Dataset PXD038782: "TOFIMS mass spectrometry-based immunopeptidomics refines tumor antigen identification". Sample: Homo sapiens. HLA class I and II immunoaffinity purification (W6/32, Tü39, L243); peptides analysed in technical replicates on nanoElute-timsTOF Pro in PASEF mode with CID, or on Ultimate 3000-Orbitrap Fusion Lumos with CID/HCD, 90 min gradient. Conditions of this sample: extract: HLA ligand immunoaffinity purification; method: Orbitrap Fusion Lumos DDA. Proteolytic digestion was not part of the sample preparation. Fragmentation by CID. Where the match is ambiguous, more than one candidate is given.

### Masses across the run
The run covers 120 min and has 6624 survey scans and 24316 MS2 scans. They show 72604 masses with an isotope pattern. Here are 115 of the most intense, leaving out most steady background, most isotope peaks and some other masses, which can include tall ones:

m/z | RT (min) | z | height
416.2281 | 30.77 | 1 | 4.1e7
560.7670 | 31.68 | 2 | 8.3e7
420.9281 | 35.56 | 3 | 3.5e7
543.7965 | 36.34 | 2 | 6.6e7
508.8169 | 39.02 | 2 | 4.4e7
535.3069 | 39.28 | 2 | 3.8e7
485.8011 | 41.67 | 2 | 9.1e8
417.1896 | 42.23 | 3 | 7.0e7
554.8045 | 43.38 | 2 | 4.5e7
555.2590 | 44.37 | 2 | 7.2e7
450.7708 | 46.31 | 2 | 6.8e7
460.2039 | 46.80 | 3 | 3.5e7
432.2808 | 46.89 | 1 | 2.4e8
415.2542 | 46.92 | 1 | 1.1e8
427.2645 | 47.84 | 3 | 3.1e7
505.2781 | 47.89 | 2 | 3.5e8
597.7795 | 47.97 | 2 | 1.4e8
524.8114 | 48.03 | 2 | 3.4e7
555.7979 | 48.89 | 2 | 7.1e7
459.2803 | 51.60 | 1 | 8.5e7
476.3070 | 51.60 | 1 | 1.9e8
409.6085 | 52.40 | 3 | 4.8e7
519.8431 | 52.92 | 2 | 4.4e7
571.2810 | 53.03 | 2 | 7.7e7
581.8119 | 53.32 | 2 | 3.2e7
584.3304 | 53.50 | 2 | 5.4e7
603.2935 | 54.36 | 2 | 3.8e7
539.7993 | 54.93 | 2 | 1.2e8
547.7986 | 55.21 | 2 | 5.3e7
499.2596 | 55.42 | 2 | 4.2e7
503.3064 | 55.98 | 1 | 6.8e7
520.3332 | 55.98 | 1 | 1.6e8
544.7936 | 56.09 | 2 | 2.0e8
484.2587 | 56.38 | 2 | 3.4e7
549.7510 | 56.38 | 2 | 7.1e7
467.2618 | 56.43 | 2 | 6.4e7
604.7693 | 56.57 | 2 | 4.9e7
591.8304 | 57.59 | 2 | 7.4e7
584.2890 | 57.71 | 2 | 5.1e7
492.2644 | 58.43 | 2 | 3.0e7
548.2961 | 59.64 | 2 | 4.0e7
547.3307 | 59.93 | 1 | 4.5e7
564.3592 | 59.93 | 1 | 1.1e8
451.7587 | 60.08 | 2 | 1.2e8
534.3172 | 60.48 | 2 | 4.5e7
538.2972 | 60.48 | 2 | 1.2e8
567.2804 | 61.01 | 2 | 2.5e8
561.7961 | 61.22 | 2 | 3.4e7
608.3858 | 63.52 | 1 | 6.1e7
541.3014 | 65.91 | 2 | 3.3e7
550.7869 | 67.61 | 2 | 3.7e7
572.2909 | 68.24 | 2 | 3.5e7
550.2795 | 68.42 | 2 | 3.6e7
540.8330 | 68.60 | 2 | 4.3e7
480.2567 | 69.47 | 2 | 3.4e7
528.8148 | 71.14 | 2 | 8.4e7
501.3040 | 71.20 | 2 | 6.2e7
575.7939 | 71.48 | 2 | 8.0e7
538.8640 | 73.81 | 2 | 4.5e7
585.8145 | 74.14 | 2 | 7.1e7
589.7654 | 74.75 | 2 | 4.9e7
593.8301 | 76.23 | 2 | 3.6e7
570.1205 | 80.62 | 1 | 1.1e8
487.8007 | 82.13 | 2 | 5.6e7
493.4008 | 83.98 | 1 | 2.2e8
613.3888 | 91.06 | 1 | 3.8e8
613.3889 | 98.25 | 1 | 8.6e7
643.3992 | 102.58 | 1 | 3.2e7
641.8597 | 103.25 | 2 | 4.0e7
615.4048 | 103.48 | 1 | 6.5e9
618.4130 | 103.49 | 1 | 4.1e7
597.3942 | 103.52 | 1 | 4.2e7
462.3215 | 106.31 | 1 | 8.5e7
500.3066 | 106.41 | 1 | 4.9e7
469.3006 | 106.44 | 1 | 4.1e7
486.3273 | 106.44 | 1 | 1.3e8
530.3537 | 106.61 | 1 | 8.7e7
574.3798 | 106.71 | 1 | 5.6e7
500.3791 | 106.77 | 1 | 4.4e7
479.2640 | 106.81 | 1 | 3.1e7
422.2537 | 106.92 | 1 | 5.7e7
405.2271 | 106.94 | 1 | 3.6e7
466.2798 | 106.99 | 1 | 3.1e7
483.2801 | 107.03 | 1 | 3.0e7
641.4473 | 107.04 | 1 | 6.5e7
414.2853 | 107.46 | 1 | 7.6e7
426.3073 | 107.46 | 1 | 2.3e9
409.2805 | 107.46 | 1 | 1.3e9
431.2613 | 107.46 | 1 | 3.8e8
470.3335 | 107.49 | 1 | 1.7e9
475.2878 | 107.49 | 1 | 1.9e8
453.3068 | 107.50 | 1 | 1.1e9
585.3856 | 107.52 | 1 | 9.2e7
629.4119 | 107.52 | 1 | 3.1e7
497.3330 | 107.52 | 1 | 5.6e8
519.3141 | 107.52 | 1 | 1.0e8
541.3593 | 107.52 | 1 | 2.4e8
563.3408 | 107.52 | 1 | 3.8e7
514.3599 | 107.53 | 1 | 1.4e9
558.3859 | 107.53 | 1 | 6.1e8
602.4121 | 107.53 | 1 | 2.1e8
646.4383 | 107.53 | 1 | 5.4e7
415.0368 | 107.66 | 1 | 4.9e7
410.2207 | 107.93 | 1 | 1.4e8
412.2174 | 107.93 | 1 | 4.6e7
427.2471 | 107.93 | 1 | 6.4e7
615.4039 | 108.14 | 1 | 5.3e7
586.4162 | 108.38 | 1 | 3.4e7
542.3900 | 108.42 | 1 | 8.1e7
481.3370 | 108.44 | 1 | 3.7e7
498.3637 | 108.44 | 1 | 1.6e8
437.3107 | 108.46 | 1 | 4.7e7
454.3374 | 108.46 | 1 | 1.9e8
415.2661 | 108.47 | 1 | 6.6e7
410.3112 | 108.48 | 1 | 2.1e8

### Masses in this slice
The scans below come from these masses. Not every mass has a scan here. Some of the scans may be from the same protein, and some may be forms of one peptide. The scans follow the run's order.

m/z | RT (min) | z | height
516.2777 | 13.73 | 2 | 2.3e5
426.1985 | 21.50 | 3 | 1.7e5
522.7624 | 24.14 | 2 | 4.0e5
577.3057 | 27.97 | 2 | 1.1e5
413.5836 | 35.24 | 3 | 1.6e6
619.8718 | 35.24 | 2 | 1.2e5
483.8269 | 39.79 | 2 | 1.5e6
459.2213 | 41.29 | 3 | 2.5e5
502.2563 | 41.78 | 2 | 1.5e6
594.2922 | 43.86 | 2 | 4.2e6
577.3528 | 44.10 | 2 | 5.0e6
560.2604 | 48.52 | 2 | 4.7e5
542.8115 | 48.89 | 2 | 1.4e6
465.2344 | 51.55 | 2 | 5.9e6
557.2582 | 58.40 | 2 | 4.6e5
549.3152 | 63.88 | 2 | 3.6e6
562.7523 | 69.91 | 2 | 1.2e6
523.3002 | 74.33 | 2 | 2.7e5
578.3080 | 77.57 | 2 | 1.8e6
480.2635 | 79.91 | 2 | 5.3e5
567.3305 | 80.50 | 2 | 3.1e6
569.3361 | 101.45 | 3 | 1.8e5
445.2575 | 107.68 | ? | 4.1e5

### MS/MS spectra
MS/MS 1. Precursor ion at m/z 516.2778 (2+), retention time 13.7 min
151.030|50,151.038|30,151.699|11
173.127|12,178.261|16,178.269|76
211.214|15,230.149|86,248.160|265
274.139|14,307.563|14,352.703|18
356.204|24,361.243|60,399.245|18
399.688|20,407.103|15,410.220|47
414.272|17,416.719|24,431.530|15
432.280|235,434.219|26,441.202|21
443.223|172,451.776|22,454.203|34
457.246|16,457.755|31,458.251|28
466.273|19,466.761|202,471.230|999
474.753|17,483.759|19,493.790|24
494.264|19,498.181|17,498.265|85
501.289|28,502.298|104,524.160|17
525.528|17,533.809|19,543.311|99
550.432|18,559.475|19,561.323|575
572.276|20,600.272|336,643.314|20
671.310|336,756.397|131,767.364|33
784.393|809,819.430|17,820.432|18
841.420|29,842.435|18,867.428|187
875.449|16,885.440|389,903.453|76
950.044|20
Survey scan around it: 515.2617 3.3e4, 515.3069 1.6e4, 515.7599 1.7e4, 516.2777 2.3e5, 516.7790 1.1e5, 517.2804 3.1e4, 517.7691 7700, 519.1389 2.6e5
Assignments: 248.16 -> y2 +TK, 361.24 -> y3 +L, 432.28 -> y4 +A, 561.32 -> y5 +E, 875.45 -> y8 +AQD, 356.20 -> b3 +RAQ, 471.23 -> b4 +D, 600.27 -> b5 +E, 671.31 -> b6 +A, 784.39 -> b7 +L, 885.44 -> b8 +T, 443.22 -> b8 2+, 230.15 -> y2-H2O, 414.27 -> y4-H2O, 543.31 -> y5-H2O, 454.20 -> b4-NH3, 767.36 -> b7-NH3, 867.43 -> b8-H2O, 434.22 -> b8-H2O 2+, 572.28 -> a5, 643.31 -> a6, 756.40 -> a7
Leading candidate: RAQDEALTK [secure]
Protein: Cingulin-like protein 1 (CGNL1, Q0VF96)

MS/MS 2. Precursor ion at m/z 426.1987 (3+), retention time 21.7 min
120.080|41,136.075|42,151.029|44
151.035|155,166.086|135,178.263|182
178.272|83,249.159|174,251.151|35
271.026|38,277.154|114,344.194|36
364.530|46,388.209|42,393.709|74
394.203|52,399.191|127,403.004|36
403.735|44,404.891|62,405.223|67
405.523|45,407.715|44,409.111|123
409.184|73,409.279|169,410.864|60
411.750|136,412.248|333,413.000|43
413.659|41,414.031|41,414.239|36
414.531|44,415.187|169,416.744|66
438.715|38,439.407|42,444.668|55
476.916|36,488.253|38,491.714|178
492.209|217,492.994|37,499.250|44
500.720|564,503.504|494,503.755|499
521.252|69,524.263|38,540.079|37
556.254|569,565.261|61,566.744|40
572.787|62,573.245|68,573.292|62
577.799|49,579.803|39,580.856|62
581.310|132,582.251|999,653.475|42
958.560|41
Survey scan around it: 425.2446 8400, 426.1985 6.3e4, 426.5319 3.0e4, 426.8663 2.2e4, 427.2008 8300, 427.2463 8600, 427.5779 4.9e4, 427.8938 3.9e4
Assignments: 166.09 -> y1 +F, 500.72 -> y8 2+, 582.25 -> y9 2+ +Y, 277.15 -> b2 +IY, 556.25 -> b9 2+, 491.71 -> y8-H2O 2+, 492.21 -> y8-NH3 2+, 573.25 -> y9-H2O 2+, 249.16 -> a2, 120.08 -> imm(F), 136.08 -> imm(Y)
Leading candidate: IYHFMNGTFF [favoured]
Protein: Helicase POLQ-like (HELQ, Q8TDG4), if the peptide is right

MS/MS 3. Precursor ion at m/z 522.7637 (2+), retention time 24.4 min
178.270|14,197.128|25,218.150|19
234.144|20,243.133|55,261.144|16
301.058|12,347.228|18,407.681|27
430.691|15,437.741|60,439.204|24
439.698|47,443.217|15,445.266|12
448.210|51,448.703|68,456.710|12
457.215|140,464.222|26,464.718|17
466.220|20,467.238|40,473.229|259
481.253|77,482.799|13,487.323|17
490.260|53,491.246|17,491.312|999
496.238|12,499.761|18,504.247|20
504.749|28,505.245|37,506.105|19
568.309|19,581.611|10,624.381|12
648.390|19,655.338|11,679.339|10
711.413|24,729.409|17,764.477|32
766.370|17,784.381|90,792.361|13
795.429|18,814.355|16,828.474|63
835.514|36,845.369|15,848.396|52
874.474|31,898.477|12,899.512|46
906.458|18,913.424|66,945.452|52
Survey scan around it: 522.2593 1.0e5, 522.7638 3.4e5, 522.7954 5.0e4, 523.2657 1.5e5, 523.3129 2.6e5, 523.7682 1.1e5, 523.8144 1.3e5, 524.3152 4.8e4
Assignments: 261.14 -> y2 +EL, 848.40 -> y7, 945.45 -> y8 +P, 473.23 -> y8 2+, 197.13 -> b2 +VP, 568.31 -> b5 +KEN, 655.34 -> b6 +S, 784.38 -> b7 +E, 913.42 -> b8 +E, 457.22 -> b8 2+, 243.13 -> y2-H2O, 464.22 -> y8-H2O 2+, 464.72 -> y8-NH3 2+, 766.37 -> b7-H2O, 448.21 -> b8-H2O 2+, 448.70 -> b8-NH3 2+
Leading candidate: VPKENSEEL [secure]
Protein: Cingulin-like protein 1 (CGNL1, Q0VF96)

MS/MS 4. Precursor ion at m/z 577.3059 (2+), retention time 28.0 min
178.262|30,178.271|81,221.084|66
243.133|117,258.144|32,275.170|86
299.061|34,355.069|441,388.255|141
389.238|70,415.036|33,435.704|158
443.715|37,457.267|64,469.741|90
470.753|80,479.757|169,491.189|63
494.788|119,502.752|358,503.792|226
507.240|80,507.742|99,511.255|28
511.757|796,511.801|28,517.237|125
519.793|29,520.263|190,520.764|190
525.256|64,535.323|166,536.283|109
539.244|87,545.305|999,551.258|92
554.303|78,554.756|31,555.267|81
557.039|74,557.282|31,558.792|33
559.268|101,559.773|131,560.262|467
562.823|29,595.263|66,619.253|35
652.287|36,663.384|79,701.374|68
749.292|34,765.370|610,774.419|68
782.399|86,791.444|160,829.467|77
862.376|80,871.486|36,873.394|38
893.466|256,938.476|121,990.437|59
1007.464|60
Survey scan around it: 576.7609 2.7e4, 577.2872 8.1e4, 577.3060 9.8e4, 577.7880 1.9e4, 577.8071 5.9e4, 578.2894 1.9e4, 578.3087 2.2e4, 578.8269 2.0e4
Assignments: 389.24 -> y3 +KEL, 595.26 -> b4, 652.29 -> b5 +G, 765.37 -> b6 +L, 893.47 -> b7 +K, 511.76 -> b8 2+ +E, 243.13 -> y2-H2O, 701.37 -> b6-CH4SO, 829.47 -> b7-CH4SO, 502.75 -> b8-H2O 2+, 545.31 -> precursor-CH4SO 2+
Leading candidate: RYM(+15.99)QGLKEL [secure]
Protein: Leucine-rich repeat flightless-interacting protein 2 (LRRFIP2, Q9Y608)
Another precursor seems to contribute: NTM(+15.99)QQFLQK/2 at m/z 577.29, with 275.17 -> y2, 388.26 -> y3, 491.19 -> b4, 535.32 -> y4, 619.25 -> b5, 663.38 -> y5, 791.44 -> y6, 938.48 -> y7, 1007.46 -> b8

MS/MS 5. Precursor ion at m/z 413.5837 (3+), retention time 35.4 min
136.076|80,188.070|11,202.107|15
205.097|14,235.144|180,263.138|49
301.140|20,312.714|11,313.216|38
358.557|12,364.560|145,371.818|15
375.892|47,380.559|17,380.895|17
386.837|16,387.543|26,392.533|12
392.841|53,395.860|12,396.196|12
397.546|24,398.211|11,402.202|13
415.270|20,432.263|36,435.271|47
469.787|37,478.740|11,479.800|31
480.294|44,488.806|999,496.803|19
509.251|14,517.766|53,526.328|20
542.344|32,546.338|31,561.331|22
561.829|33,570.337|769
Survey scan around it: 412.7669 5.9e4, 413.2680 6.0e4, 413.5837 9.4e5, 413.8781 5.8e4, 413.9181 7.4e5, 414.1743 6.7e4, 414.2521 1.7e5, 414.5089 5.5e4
Assignments: 435.27 -> y3 +IRF, 432.26 -> y7 2+, 488.81 -> y8 2+ +I, 570.34 -> y9 2+ +Y, 380.56 -> y9 3+, 263.14 -> b2 +VY, 546.34 -> y4-NH3, 479.80 -> y8-H2O 2+, 480.29 -> y8-NH3 2+, 561.33 -> y9-H2O 2+, 561.83 -> y9-NH3 2+, 235.14 -> a2, 136.08 -> imm(Y), 380.90 -> y9 3+ M+1
Leading candidate: VYIRGSKIRF [probable]
Protein: Small nuclear ribonucleoprotein Sm D3 (SNRPD3, P62318)

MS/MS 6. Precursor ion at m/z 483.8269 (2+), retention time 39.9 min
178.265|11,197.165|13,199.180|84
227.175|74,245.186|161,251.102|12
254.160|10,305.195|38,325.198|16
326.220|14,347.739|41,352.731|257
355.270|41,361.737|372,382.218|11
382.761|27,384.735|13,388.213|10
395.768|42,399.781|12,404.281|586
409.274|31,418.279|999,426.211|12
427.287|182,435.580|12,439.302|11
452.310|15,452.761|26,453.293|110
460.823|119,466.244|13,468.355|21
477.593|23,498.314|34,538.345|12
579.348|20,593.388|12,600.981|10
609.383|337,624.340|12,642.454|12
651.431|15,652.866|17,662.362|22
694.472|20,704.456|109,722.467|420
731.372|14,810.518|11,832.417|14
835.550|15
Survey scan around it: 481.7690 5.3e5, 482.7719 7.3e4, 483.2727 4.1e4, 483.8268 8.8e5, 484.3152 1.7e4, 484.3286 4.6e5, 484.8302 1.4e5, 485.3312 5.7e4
Assignments: 245.19 -> y2 +II, 642.45 -> y6, 399.78 -> y7 2+ +R, 325.20 -> b3 +PAR, 609.38 -> b6 +VKG, 305.20 -> b6 2+, 722.47 -> b7 +L, 361.74 -> b7 2+, 835.55 -> b8 +I, 418.28 -> b8 2+, 227.18 -> y2-H2O, 704.46 -> b7-H2O, 352.73 -> b7-H2O 2+, 409.27 -> b8-H2O 2+, 694.47 -> a7
Leading candidate: PARVKGLII [probable]

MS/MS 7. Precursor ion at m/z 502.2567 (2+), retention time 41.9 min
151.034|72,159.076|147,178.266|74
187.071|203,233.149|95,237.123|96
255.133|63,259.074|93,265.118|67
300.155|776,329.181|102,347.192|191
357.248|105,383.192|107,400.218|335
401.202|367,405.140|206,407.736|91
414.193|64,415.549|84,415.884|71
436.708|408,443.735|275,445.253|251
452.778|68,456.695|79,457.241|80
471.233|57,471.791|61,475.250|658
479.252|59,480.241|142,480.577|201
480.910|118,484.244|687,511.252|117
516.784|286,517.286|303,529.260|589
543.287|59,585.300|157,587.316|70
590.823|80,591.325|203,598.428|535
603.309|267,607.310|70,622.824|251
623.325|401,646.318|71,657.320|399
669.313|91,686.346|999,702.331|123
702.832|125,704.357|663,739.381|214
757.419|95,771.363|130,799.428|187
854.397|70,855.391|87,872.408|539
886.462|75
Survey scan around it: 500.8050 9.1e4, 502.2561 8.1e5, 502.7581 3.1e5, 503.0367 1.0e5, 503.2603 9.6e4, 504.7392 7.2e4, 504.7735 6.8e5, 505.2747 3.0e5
Assignments: 233.15 -> y2 +TI, 347.19 -> y3 +N, 475.25 -> y4 +Q, 603.31 -> y5 +Q, 704.36 -> y6 +T, 187.07 -> b2 +DA, 300.16 -> b3 +I, 401.20 -> b4 +T, 529.26 -> b5 +Q, 657.32 -> b6 +Q, 771.36 -> b7 +N, 872.41 -> b8 +T, 329.18 -> y3-H2O, 457.24 -> y4-H2O, 585.30 -> y5-H2O, 686.35 -> y6-H2O, 799.43 -> y7-H2O, 383.19 -> b4-H2O, 511.25 -> b5-H2O, 854.40 -> b8-H2O, 855.39 -> b8-NH3, 159.08 -> a2
Leading candidate: DAITQQNTI [secure]
Protein: PRKC apoptosis WT1 regulator protein (PAWR, Q96IZ0)

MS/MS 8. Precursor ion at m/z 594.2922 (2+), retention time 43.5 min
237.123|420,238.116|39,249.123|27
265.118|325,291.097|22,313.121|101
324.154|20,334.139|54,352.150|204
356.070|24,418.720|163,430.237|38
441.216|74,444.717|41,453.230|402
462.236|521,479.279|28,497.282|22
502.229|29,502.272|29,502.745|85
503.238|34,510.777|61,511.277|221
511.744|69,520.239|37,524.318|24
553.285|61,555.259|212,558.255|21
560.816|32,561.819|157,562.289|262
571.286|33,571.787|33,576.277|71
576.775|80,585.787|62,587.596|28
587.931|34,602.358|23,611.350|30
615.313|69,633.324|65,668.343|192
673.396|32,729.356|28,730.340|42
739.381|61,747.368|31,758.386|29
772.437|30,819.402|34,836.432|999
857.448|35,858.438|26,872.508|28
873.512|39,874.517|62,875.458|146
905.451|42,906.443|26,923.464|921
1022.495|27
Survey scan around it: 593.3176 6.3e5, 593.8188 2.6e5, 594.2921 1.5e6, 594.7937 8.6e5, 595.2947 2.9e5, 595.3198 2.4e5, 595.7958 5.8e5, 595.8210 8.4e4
Assignments: 313.12 -> y2 +M(+15.99)F, 441.22 -> y3 +K, 555.26 -> y4 +N, 668.34 -> y5 +L, 739.38 -> y6 +A, 836.43 -> y7 +P, 418.72 -> y7 2+, 923.46 -> y8 +S, 462.24 -> y8 2+, 265.12 -> b2 +TY, 352.15 -> b3 +S, 520.24 -> b5 +PA, 633.32 -> b6 +L, 747.37 -> b7 +N, 875.46 -> b8 +K, 1022.50 -> b9 +M(+15.99), 249.12 -> y2-CH4SO, 772.44 -> y7-CH4SO, 819.40 -> y7-NH3, 905.45 -> y8-H2O, 906.44 -> y8-NH3, 430.24 -> y8-CH4SO 2+, 453.23 -> y8-H2O 2+, 334.14 -> b3-H2O, 502.23 -> b5-H2O, 615.31 -> b6-H2O, 729.36 -> b7-H2O, 730.34 -> b7-NH3, 857.45 -> b8-H2O, 858.44 -> b8-NH3, 502.75 -> b9-H2O 2+, 503.24 -> b9-NH3 2+, 237.12 -> a2, 324.15 -> a3, 562.29 -> precursor-CH4SO 2+, 524.32 -> int. PALNK
Leading candidate: TYSPALNKM(+15.99)F [secure]
Protein: Cellular tumor antigen p53 (TP53, P04637)

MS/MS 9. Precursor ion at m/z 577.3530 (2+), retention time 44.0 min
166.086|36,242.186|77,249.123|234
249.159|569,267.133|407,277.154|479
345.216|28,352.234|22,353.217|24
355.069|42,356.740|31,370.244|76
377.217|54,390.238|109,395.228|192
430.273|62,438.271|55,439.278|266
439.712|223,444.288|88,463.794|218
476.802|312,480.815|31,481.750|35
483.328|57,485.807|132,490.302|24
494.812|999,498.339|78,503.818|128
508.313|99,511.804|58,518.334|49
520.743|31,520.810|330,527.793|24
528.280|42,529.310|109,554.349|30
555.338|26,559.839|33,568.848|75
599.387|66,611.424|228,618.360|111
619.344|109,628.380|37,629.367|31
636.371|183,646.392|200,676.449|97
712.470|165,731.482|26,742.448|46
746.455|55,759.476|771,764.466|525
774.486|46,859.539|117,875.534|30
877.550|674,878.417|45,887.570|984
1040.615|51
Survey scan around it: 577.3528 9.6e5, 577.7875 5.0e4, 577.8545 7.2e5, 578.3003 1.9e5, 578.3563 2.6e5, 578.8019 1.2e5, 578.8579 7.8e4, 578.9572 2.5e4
Assignments: 166.09 -> y1 +F, 267.13 -> y2 +T, 395.23 -> y3 +K, 508.31 -> y4 +I, 636.37 -> y5 +Q, 764.47 -> y6 +K, 877.55 -> y7 +I, 439.28 -> y7 2+, 1040.62 -> y8 +Y, 520.81 -> y8 2+, 277.15 -> b2 +IY, 390.24 -> b3 +I, 518.33 -> b4 +K, 646.39 -> b5 +Q, 759.48 -> b6 +I, 887.57 -> b7 +K, 444.29 -> b7 2+, 494.81 -> b8 2+ +T, 249.12 -> y2-H2O, 377.22 -> y3-H2O, 490.30 -> y4-H2O, 618.36 -> y5-H2O, 619.34 -> y5-NH3, 746.46 -> y6-H2O, 859.54 -> y7-H2O, 430.27 -> y7-H2O 2+, 511.80 -> y8-H2O 2+, 628.38 -> b5-H2O, 629.37 -> b5-NH3, 742.45 -> b6-NH3, 485.81 -> b8-H2O 2+, 249.16 -> a2, 731.48 -> a6, 242.19 -> int. IK, 370.24 -> int. IKQ, 483.33 -> int. IKQI, 498.34 -> int. KQIK
Leading candidate: IYIKQIKTF [secure]
Protein: Retinoblastoma-like protein 2 (RBL2, Q08999)

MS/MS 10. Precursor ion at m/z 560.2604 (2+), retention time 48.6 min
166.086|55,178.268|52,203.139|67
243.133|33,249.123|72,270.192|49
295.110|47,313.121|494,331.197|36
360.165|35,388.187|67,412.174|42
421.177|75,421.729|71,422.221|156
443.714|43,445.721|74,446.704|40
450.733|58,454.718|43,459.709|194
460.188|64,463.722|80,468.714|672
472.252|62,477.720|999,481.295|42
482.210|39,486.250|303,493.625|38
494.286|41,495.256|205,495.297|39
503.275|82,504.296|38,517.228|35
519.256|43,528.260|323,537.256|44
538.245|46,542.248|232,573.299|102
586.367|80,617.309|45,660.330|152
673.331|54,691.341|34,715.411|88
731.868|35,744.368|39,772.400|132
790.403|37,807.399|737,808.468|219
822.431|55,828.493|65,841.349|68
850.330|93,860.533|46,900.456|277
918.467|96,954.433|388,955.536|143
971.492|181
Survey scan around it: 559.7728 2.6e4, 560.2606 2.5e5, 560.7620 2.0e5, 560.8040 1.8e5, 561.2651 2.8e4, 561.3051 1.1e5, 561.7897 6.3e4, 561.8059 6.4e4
Assignments: 166.09 -> y1 +F, 313.12 -> y2 +M(+15.99), 460.19 -> y3 +F, 850.33 -> y7, 270.19 -> b2 +IR, 472.25 -> b4 +SD, 573.30 -> b5 +T, 660.33 -> b6 +S, 807.40 -> b7 +F, 954.43 -> b8 +M(+15.99), 477.72 -> b8 2+, 249.12 -> y2-CH4SO, 295.11 -> y2-H2O, 468.71 -> b8-H2O 2+, 528.26 -> precursor-CH4SO 2+
Leading candidate: IRSDTSFM(+15.99)F [secure]
Protein: Annexin A4 (ANXA4, P09525)

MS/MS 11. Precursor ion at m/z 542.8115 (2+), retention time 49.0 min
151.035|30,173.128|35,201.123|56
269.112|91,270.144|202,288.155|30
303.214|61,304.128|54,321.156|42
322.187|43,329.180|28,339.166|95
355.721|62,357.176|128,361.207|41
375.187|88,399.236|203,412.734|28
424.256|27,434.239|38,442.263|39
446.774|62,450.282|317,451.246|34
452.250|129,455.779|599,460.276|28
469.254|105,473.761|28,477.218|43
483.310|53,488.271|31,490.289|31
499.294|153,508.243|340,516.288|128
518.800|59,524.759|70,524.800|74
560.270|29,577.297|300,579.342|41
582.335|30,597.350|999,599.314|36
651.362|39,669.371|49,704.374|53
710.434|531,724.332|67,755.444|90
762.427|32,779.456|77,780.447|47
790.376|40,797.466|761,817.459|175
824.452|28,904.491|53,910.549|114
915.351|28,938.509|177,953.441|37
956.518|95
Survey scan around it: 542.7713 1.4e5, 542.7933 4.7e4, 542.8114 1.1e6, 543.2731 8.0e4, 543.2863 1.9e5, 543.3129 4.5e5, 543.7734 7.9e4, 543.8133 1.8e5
Assignments: 303.21 -> y2 +RK, 450.28 -> y3 +F, 597.35 -> y4 +F, 710.43 -> y5 +L, 355.72 -> y5 2+, 797.47 -> y6 +S, 399.24 -> y6 2+, 910.55 -> y7 +L, 455.78 -> y7 2+, 499.29 -> y8 2+ +S, 288.16 -> b3 +SSL, 375.19 -> b4 +S, 488.27 -> b5 +L, 938.51 -> b8 +FFR, 579.34 -> y4-H2O, 779.46 -> y6-H2O, 446.77 -> y7-H2O 2+, 490.29 -> y8-H2O 2+, 270.14 -> b3-H2O, 357.18 -> b4-H2O, 460.28 -> a5, 173.13 -> int. SL-CO, 201.12 -> int. SL, 451.25 -> int. FFR
Leading candidate: SSLSLFFRK [secure]
Protein: Retinoblastoma-like protein 2 (RBL2, Q08999)

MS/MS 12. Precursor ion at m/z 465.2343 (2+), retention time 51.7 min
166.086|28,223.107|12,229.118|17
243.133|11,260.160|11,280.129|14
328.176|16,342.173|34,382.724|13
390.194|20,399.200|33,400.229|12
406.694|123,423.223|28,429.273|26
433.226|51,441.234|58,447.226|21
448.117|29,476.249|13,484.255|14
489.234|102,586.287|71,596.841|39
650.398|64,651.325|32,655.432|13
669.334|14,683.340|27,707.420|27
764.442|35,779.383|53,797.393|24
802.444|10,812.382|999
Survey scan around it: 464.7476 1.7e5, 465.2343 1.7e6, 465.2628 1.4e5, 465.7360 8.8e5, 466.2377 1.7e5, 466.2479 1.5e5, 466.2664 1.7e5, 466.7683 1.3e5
Assignments: 441.23 -> y4, 489.23 -> b4, 586.29 -> b5 +P, 683.34 -> b6 +P, 812.38 -> b7 +E, 229.12 -> y2-H2O, 423.22 -> y4-H2O
Leading candidate: VPYEPPEV [probable]
Protein: Cellular tumor antigen p53 (TP53, P04637)
Another precursor seems to contribute: SPRLPVGGF/2 at m/z 465.26, with 166.09 -> y1, 223.11 -> y2, 280.13 -> y3, 476.25 -> y5, 650.40 -> b6, 707.42 -> b7, 764.44 -> b8

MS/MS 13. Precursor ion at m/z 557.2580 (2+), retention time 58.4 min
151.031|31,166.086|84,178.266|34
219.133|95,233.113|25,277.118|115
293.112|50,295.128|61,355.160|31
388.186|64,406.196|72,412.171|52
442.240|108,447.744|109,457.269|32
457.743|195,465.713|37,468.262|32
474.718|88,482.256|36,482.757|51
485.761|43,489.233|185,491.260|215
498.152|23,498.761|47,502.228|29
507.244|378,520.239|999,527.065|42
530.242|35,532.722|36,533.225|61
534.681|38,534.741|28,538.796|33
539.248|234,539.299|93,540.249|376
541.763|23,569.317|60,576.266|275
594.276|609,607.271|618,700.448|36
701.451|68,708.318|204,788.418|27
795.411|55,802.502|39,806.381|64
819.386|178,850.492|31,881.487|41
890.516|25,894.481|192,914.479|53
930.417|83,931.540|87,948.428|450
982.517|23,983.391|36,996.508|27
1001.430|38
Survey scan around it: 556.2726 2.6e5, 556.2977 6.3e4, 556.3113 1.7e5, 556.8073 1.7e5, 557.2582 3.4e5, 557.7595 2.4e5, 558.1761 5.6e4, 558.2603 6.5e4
Assignments: 166.09 -> y1 +F, 295.13 -> y2 +E, 520.24 -> y4 +PQ, 607.27 -> y5 +S, 708.32 -> y6 +T, 293.11 -> b2 +EY, 406.20 -> b3 +L, 507.24 -> b4 +T, 594.28 -> b5 +S, 819.39 -> b7 +PQ, 948.43 -> b8 +E, 277.12 -> y2-H2O, 502.23 -> y4-H2O, 388.19 -> b3-H2O, 489.23 -> b4-H2O, 576.27 -> b5-H2O, 930.42 -> b8-H2O, 355.16 -> int. PQE
Leading candidate: EYLTSPQEF [secure]
Protein: BMP-2-inducible protein kinase (BMP2K, Q9NSY1)

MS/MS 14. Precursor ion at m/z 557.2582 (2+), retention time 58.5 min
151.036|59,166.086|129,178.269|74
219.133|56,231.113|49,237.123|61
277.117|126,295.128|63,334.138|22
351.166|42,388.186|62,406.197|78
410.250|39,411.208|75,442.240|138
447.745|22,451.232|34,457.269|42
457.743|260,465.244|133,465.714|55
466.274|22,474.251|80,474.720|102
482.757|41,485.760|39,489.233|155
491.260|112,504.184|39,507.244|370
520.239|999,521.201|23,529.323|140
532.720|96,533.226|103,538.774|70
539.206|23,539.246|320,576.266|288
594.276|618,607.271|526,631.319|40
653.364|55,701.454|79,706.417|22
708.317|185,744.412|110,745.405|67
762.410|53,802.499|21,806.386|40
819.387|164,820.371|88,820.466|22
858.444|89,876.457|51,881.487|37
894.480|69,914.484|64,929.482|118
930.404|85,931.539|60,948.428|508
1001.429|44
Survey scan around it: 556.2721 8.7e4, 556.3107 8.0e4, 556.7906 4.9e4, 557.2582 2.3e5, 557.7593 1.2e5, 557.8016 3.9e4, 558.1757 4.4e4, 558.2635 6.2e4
The same precursor as scan 13 and at about the same time. The peaks in common include that scan's b5, b7, b8, y1, y2, y4, y5 and y6.
Assignments: 166.09 -> y1 +F, 295.13 -> y2 +E, 520.24 -> y4 +PQ, 607.27 -> y5 +S, 708.32 -> y6 +T, 406.20 -> b3 +EYL, 507.24 -> b4 +T, 594.28 -> b5 +S, 819.39 -> b7 +PQ, 948.43 -> b8 +E, 277.12 -> y2-H2O, 388.19 -> b3-H2O, 489.23 -> b4-H2O, 576.27 -> b5-H2O
Leading candidate: EYLTSPQEF [secure]
Protein: BMP-2-inducible protein kinase (BMP2K, Q9NSY1)

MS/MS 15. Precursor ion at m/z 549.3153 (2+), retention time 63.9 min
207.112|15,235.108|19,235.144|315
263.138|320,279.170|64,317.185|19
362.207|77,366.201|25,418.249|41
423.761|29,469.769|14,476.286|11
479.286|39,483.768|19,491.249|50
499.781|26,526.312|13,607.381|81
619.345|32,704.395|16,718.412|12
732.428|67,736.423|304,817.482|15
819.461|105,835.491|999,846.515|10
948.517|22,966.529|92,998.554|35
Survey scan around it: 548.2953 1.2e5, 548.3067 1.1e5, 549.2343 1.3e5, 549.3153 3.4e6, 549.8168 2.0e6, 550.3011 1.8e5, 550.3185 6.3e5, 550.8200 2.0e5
Assignments: 279.17 -> y2 +FL, 366.20 -> y3 +S, 479.29 -> y4 +I, 607.38 -> y5 +K, 736.42 -> y6 +E, 835.49 -> y7 +V, 418.25 -> y7 2+, 998.55 -> y8 +Y, 499.78 -> y8 2+, 263.14 -> b2 +VY, 362.21 -> b3 +V, 491.25 -> b4 +E, 619.35 -> b5 +K, 732.43 -> b6 +I, 819.46 -> b7 +S, 966.53 -> b8 +F, 483.77 -> b8 2+, 718.41 -> y6-H2O, 817.48 -> y7-H2O, 948.52 -> b8-H2O, 235.14 -> a2, 207.11 -> int. SF-CO, 235.11 -> int. SF, 476.29 -> int. KISF
Leading candidate: VYVEKISFL [secure]
Protein: Volume-regulated anion channel subunit LRRC8E (LRRC8E, Q6NSJ5)

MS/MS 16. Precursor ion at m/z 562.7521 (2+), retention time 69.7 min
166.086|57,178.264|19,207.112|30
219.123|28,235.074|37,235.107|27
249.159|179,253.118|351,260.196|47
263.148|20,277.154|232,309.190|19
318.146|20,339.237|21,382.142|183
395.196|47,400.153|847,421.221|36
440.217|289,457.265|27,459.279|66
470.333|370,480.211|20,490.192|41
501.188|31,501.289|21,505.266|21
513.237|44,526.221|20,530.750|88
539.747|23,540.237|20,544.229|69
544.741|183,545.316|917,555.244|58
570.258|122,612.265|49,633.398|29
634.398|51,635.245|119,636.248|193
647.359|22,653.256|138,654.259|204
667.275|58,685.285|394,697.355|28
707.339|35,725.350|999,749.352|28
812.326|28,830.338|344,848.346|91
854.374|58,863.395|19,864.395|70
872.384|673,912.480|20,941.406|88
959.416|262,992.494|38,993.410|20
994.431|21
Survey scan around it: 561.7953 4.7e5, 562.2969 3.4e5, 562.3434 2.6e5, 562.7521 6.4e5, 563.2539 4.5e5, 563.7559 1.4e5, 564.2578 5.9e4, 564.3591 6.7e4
Assignments: 166.09 -> y1 +F, 253.12 -> y2 +S, 400.15 -> y3 +M(+15.99), 513.24 -> y4 +L, 570.26 -> y5 +G, 685.29 -> y6 +D, 848.35 -> y7 +Y, 277.15 -> b2 +IY, 440.22 -> b3 +Y, 555.24 -> b4 +D, 612.27 -> b5 +G, 725.35 -> b6 +L, 872.38 -> b7 +M(+15.99), 959.42 -> b8 +S, 235.11 -> y2-H2O, 382.14 -> y3-H2O, 667.28 -> y6-H2O, 830.34 -> y7-H2O, 707.34 -> b6-H2O, 854.37 -> b7-H2O, 941.41 -> b8-H2O, 249.16 -> a2, 697.36 -> a6, 530.75 -> precursor-CH4SO 2+, 235.07 -> int. M(+15.99)S, 318.15 -> int. GLM(+15.99)
Leading candidate: IYYDGLM(+15.99)SF [secure]
Protein: Aquaporin-9 (AQP9, O43315)
Another precursor seems to contribute: VYNPM(+15.99)PFEL/2 at m/z 563.27, with 505.27 -> y4, 749.35 -> y6, 863.40 -> y7, 994.43 -> b8

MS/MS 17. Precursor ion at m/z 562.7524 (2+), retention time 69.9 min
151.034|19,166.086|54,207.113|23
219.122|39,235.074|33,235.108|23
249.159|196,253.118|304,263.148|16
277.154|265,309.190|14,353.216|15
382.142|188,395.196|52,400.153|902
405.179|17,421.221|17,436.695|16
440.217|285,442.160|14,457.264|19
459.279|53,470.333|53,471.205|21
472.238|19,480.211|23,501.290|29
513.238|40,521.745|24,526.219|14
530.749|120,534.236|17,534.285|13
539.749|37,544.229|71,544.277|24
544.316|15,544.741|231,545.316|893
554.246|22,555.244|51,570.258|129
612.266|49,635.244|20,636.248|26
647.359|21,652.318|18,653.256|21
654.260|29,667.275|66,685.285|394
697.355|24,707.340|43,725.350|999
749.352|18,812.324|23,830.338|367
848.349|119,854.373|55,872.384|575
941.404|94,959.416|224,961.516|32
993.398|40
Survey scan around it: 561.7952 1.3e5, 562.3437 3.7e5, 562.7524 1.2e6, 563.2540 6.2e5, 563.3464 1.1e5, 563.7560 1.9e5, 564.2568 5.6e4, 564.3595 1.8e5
Same precursor as scan 16 and at about the same time. The peaks in common include scan 16's b8, y1, y2, y3, y4, y5, y6 and y7.
Assignments: 166.09 -> y1 +F, 253.12 -> y2 +S, 400.15 -> y3 +M(+15.99), 513.24 -> y4 +L, 570.26 -> y5 +G, 685.29 -> y6 +D, 848.35 -> y7 +Y, 277.15 -> b2 +IY, 440.22 -> b3 +Y, 555.24 -> b4 +D, 612.27 -> b5 +G, 725.35 -> b6 +L, 872.38 -> b7 +M(+15.99), 959.42 -> b8 +S, 235.11 -> y2-H2O, 382.14 -> y3-H2O, 667.28 -> y6-H2O, 830.34 -> y7-H2O, 993.40 -> y8-H2O, 707.34 -> b6-H2O, 854.37 -> b7-H2O, 941.40 -> b8-H2O, 249.16 -> a2, 697.36 -> a6, 530.75 -> precursor-CH4SO 2+, 235.07 -> int. M(+15.99)S, 405.18 -> int. GLM(+15.99)S, 442.16 -> int. YYD
Leading candidate: IYYDGLM(+15.99)SF [secure]
Protein: Aquaporin-9 (AQP9, O43315)

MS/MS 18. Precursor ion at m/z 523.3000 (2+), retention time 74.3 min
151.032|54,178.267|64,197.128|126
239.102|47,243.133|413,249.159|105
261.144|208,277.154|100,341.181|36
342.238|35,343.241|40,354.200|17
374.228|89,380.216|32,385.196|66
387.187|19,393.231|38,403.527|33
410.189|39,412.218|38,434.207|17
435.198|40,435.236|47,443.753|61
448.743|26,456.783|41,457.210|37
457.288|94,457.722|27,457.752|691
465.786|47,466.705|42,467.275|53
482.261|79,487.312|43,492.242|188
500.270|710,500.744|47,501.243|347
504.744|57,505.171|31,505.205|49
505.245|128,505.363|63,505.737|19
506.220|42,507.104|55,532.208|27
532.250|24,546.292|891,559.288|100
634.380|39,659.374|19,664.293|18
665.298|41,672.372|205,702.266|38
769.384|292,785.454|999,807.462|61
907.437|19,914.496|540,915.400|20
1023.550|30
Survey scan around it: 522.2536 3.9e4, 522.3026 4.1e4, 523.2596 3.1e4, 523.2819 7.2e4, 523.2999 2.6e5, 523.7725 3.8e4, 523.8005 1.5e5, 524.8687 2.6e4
Assignments: 261.14 -> y2 +EI, 374.23 -> y3 +I, 487.31 -> y4 +L, 634.38 -> y5 +F, 465.79 -> y8 2+ +PKA, 341.18 -> b3 +DPK, 412.22 -> b4 +A, 559.29 -> b5 +F, 672.37 -> b6 +L, 785.45 -> b7 +I, 393.23 -> b7 2+, 914.50 -> b8 +E, 457.75 -> b8 2+, 243.13 -> y2-H2O, 456.78 -> y8-H2O 2+, 448.74 -> b8-H2O 2+
Leading candidate: DPKAFLIEI [secure]
Protein: RWD domain-containing protein 4 (RWDD4, Q6NW29)

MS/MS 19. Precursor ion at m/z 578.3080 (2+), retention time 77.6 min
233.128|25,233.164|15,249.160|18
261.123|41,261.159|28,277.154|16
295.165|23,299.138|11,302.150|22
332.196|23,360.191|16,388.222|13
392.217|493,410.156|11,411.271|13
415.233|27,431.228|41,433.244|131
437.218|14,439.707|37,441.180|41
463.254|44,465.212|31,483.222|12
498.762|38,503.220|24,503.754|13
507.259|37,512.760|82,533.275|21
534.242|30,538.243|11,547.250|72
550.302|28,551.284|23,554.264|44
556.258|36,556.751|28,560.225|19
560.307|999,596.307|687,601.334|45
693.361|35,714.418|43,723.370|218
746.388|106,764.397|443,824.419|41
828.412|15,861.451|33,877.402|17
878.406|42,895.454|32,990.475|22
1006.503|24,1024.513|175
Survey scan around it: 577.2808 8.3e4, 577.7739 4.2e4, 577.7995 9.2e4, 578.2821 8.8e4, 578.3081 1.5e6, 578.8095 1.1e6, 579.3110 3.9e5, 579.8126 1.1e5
Assignments: 295.17 -> y2 +YL, 392.22 -> y3 +P, 463.25 -> y4 +A, 560.31 -> y5 +P, 723.37 -> y6 +Y, 824.42 -> y7 +T, 895.45 -> y8 +A, 261.16 -> b2 +IF, 332.20 -> b3 +A, 433.24 -> b4 +T, 596.31 -> b5 +Y, 693.36 -> b6 +P, 764.40 -> b7 +A, 861.45 -> b8 +P, 1024.51 -> b9 +Y, 277.15 -> y2-H2O, 415.23 -> b4-H2O, 746.39 -> b7-H2O, 1006.50 -> b9-H2O, 233.16 -> a2, 233.13 -> int. YP-CO, 261.12 -> int. YP, 483.22 -> int. FATY
Leading candidate: IFATYPAPYL [secure]
Protein: Aquaporin-9 (AQP9, O43315) (or a close relative)

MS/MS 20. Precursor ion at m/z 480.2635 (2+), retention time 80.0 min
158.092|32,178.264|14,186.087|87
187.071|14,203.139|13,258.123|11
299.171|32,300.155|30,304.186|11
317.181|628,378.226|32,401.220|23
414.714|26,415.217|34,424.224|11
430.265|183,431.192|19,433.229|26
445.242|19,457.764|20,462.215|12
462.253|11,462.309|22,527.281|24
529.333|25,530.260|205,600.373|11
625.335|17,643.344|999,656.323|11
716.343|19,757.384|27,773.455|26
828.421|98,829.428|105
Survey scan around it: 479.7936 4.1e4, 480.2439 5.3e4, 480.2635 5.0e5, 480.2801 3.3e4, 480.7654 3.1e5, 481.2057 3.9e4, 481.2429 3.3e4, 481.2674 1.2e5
Assignments: 203.14 -> y2 +AI, 317.18 -> y3 +N, 430.27 -> y4 +I, 529.33 -> y5 +V, 773.46 -> y7 +PF, 187.07 -> b2 +DA, 431.19 -> b4 +PF, 530.26 -> b5 +V, 643.34 -> b6 +I, 757.38 -> b7 +N, 828.42 -> b8 +A, 299.17 -> y3-H2O, 300.16 -> y3-NH3, 625.34 -> b6-H2O, 158.09 -> int. NA-CO, 186.09 -> int. NA
Leading candidate: DAPFVINAI [secure]
Protein: Transmembrane protein 231 (TMEM231, Q9H6L2)

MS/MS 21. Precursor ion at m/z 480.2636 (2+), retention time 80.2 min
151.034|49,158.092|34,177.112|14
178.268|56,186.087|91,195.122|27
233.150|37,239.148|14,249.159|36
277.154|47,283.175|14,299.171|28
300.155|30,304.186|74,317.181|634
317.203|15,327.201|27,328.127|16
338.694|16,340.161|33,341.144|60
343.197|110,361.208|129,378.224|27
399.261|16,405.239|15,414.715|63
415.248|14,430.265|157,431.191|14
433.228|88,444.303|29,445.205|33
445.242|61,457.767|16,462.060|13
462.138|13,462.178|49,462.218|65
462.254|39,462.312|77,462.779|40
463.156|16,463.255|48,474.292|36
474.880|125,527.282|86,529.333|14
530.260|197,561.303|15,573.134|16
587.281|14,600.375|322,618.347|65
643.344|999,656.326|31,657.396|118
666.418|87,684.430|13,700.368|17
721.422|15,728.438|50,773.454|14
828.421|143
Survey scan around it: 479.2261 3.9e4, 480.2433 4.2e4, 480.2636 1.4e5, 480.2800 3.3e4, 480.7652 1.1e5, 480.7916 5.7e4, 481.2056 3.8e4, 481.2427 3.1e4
Same precursor as scan 20 and at about the same time. Recurring here: scan 20's b4, b5, b6, b8, y3, y4, y5 and y7.
Assignments: 317.18 -> y3 +NAI, 430.27 -> y4 +I, 529.33 -> y5 +V, 773.45 -> y7 +PF, 431.19 -> b4, 530.26 -> b5 +V, 643.34 -> b6 +I, 828.42 -> b8 +NA, 299.17 -> y3-H2O, 300.16 -> y3-NH3, 158.09 -> int. NA-CO, 186.09 -> int. NA, 327.20 -> int. VIN
Leading candidate: DAPFVINAI [secure]
Protein: Transmembrane protein 231 (TMEM231, Q9H6L2)
Another precursor seems to contribute: IYPLLGATL/2 at m/z 480.79, with 233.15 -> y2, 277.15 -> b2, 304.19 -> y3, 361.21 -> y4, 474.29 -> y5, 600.38 -> b5, 657.40 -> b6, 684.43 -> y7, 728.44 -> b7

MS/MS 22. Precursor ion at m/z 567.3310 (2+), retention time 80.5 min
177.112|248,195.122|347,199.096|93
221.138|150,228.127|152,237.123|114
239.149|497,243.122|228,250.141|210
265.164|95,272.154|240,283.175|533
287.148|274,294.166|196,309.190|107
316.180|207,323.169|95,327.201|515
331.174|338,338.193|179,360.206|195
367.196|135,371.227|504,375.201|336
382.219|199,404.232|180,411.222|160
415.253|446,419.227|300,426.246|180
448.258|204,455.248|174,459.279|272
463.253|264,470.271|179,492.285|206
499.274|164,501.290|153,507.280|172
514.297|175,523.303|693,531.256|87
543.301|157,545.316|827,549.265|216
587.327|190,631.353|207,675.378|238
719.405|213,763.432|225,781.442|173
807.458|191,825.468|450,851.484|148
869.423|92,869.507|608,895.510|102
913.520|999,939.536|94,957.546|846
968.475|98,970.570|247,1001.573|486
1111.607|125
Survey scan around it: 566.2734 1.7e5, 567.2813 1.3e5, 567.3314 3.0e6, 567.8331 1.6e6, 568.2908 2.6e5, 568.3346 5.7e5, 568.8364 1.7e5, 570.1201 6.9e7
Assignments: no assignments
Leading candidate: unidentified

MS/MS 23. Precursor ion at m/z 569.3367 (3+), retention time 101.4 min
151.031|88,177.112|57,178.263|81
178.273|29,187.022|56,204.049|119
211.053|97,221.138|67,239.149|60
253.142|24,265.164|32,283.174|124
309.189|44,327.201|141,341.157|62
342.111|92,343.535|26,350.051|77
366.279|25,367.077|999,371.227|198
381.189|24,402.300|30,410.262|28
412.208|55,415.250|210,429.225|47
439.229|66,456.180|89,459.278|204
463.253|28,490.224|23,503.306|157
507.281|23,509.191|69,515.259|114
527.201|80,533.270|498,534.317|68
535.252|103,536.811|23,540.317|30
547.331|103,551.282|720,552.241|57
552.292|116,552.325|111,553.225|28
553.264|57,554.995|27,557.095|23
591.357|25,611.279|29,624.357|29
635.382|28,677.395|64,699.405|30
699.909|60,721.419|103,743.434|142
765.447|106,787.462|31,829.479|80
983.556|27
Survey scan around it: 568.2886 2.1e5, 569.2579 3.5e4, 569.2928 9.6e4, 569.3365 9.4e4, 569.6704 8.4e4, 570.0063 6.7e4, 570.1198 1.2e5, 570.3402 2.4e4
Assignments: no assignments
Leading candidate: no confident match

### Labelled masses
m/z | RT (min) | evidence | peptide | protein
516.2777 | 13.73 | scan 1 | RAQDEALTK | CGNL1
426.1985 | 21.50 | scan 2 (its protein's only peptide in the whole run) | IYHFMNGTFF (uncertain) | HELQ, if the peptide is right (rests on one peptide)
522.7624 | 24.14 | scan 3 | VPKENSEEL | CGNL1
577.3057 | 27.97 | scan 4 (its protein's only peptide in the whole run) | RYM(+15.99)QGLKEL | LRRFIP2 (rests on one peptide)
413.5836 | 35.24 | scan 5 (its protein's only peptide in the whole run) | VYIRGSKIRF | SNRPD3 (rests on one peptide)
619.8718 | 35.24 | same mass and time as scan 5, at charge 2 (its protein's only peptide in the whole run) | VYIRGSKIRF | SNRPD3 (rests on one peptide)
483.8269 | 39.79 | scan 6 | PARVKGLII | -
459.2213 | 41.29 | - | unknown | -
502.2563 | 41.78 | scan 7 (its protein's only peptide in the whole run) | DAITQQNTI | PAWR (rests on one peptide)
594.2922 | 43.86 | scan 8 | TYSPALNKM(+15.99)F | TP53
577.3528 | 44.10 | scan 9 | IYIKQIKTF | RBL2
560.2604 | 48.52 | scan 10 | IRSDTSFM(+15.99)F | ANXA4
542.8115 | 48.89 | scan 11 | SSLSLFFRK | RBL2
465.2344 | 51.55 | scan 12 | VPYEPPEV | TP53
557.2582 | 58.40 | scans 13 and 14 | EYLTSPQEF | BMP2K
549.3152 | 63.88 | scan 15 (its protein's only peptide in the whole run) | VYVEKISFL | LRRC8E (rests on one peptide)
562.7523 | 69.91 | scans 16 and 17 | IYYDGLM(+15.99)SF | AQP9
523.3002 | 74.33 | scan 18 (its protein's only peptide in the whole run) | DPKAFLIEI | RWDD4 (rests on one peptide)
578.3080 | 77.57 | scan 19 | IFATYPAPYL | AQP9 (or a close relative)
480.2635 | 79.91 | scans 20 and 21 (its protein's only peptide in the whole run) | DAPFVINAI | TMEM231 (rests on one peptide)
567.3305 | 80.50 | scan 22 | probably an ethoxylated polymer, one of a series 44.026 Da apart in neutral mass | -
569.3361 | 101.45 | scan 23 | unknown | -
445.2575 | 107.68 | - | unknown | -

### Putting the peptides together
- Scans 1 and 3: 2 peptides of Cingulin-like protein 1 (CGNL1, Q0VF96). These scans cover residues 93-101 and 1026-1034 of its 1302 residues.
- Scans 8 and 12: 2 peptides of Cellular tumor antigen p53 (TP53, P04637). These scans cover residues 125-134 and 218-225 of its 393 residues.
- Scans 9 and 11: 2 peptides of Retinoblastoma-like protein 2 (RBL2, Q08999). These scans cover residues 834-842 and 1012-1020 of its 1139 residues.
- Scans 16, 17 and 19: 2 peptides of Aquaporin-9 (AQP9, O43315). These scans cover residues 123-131 and 147-156 of its 295 residues. 1 of the peptides could also come from a close relative.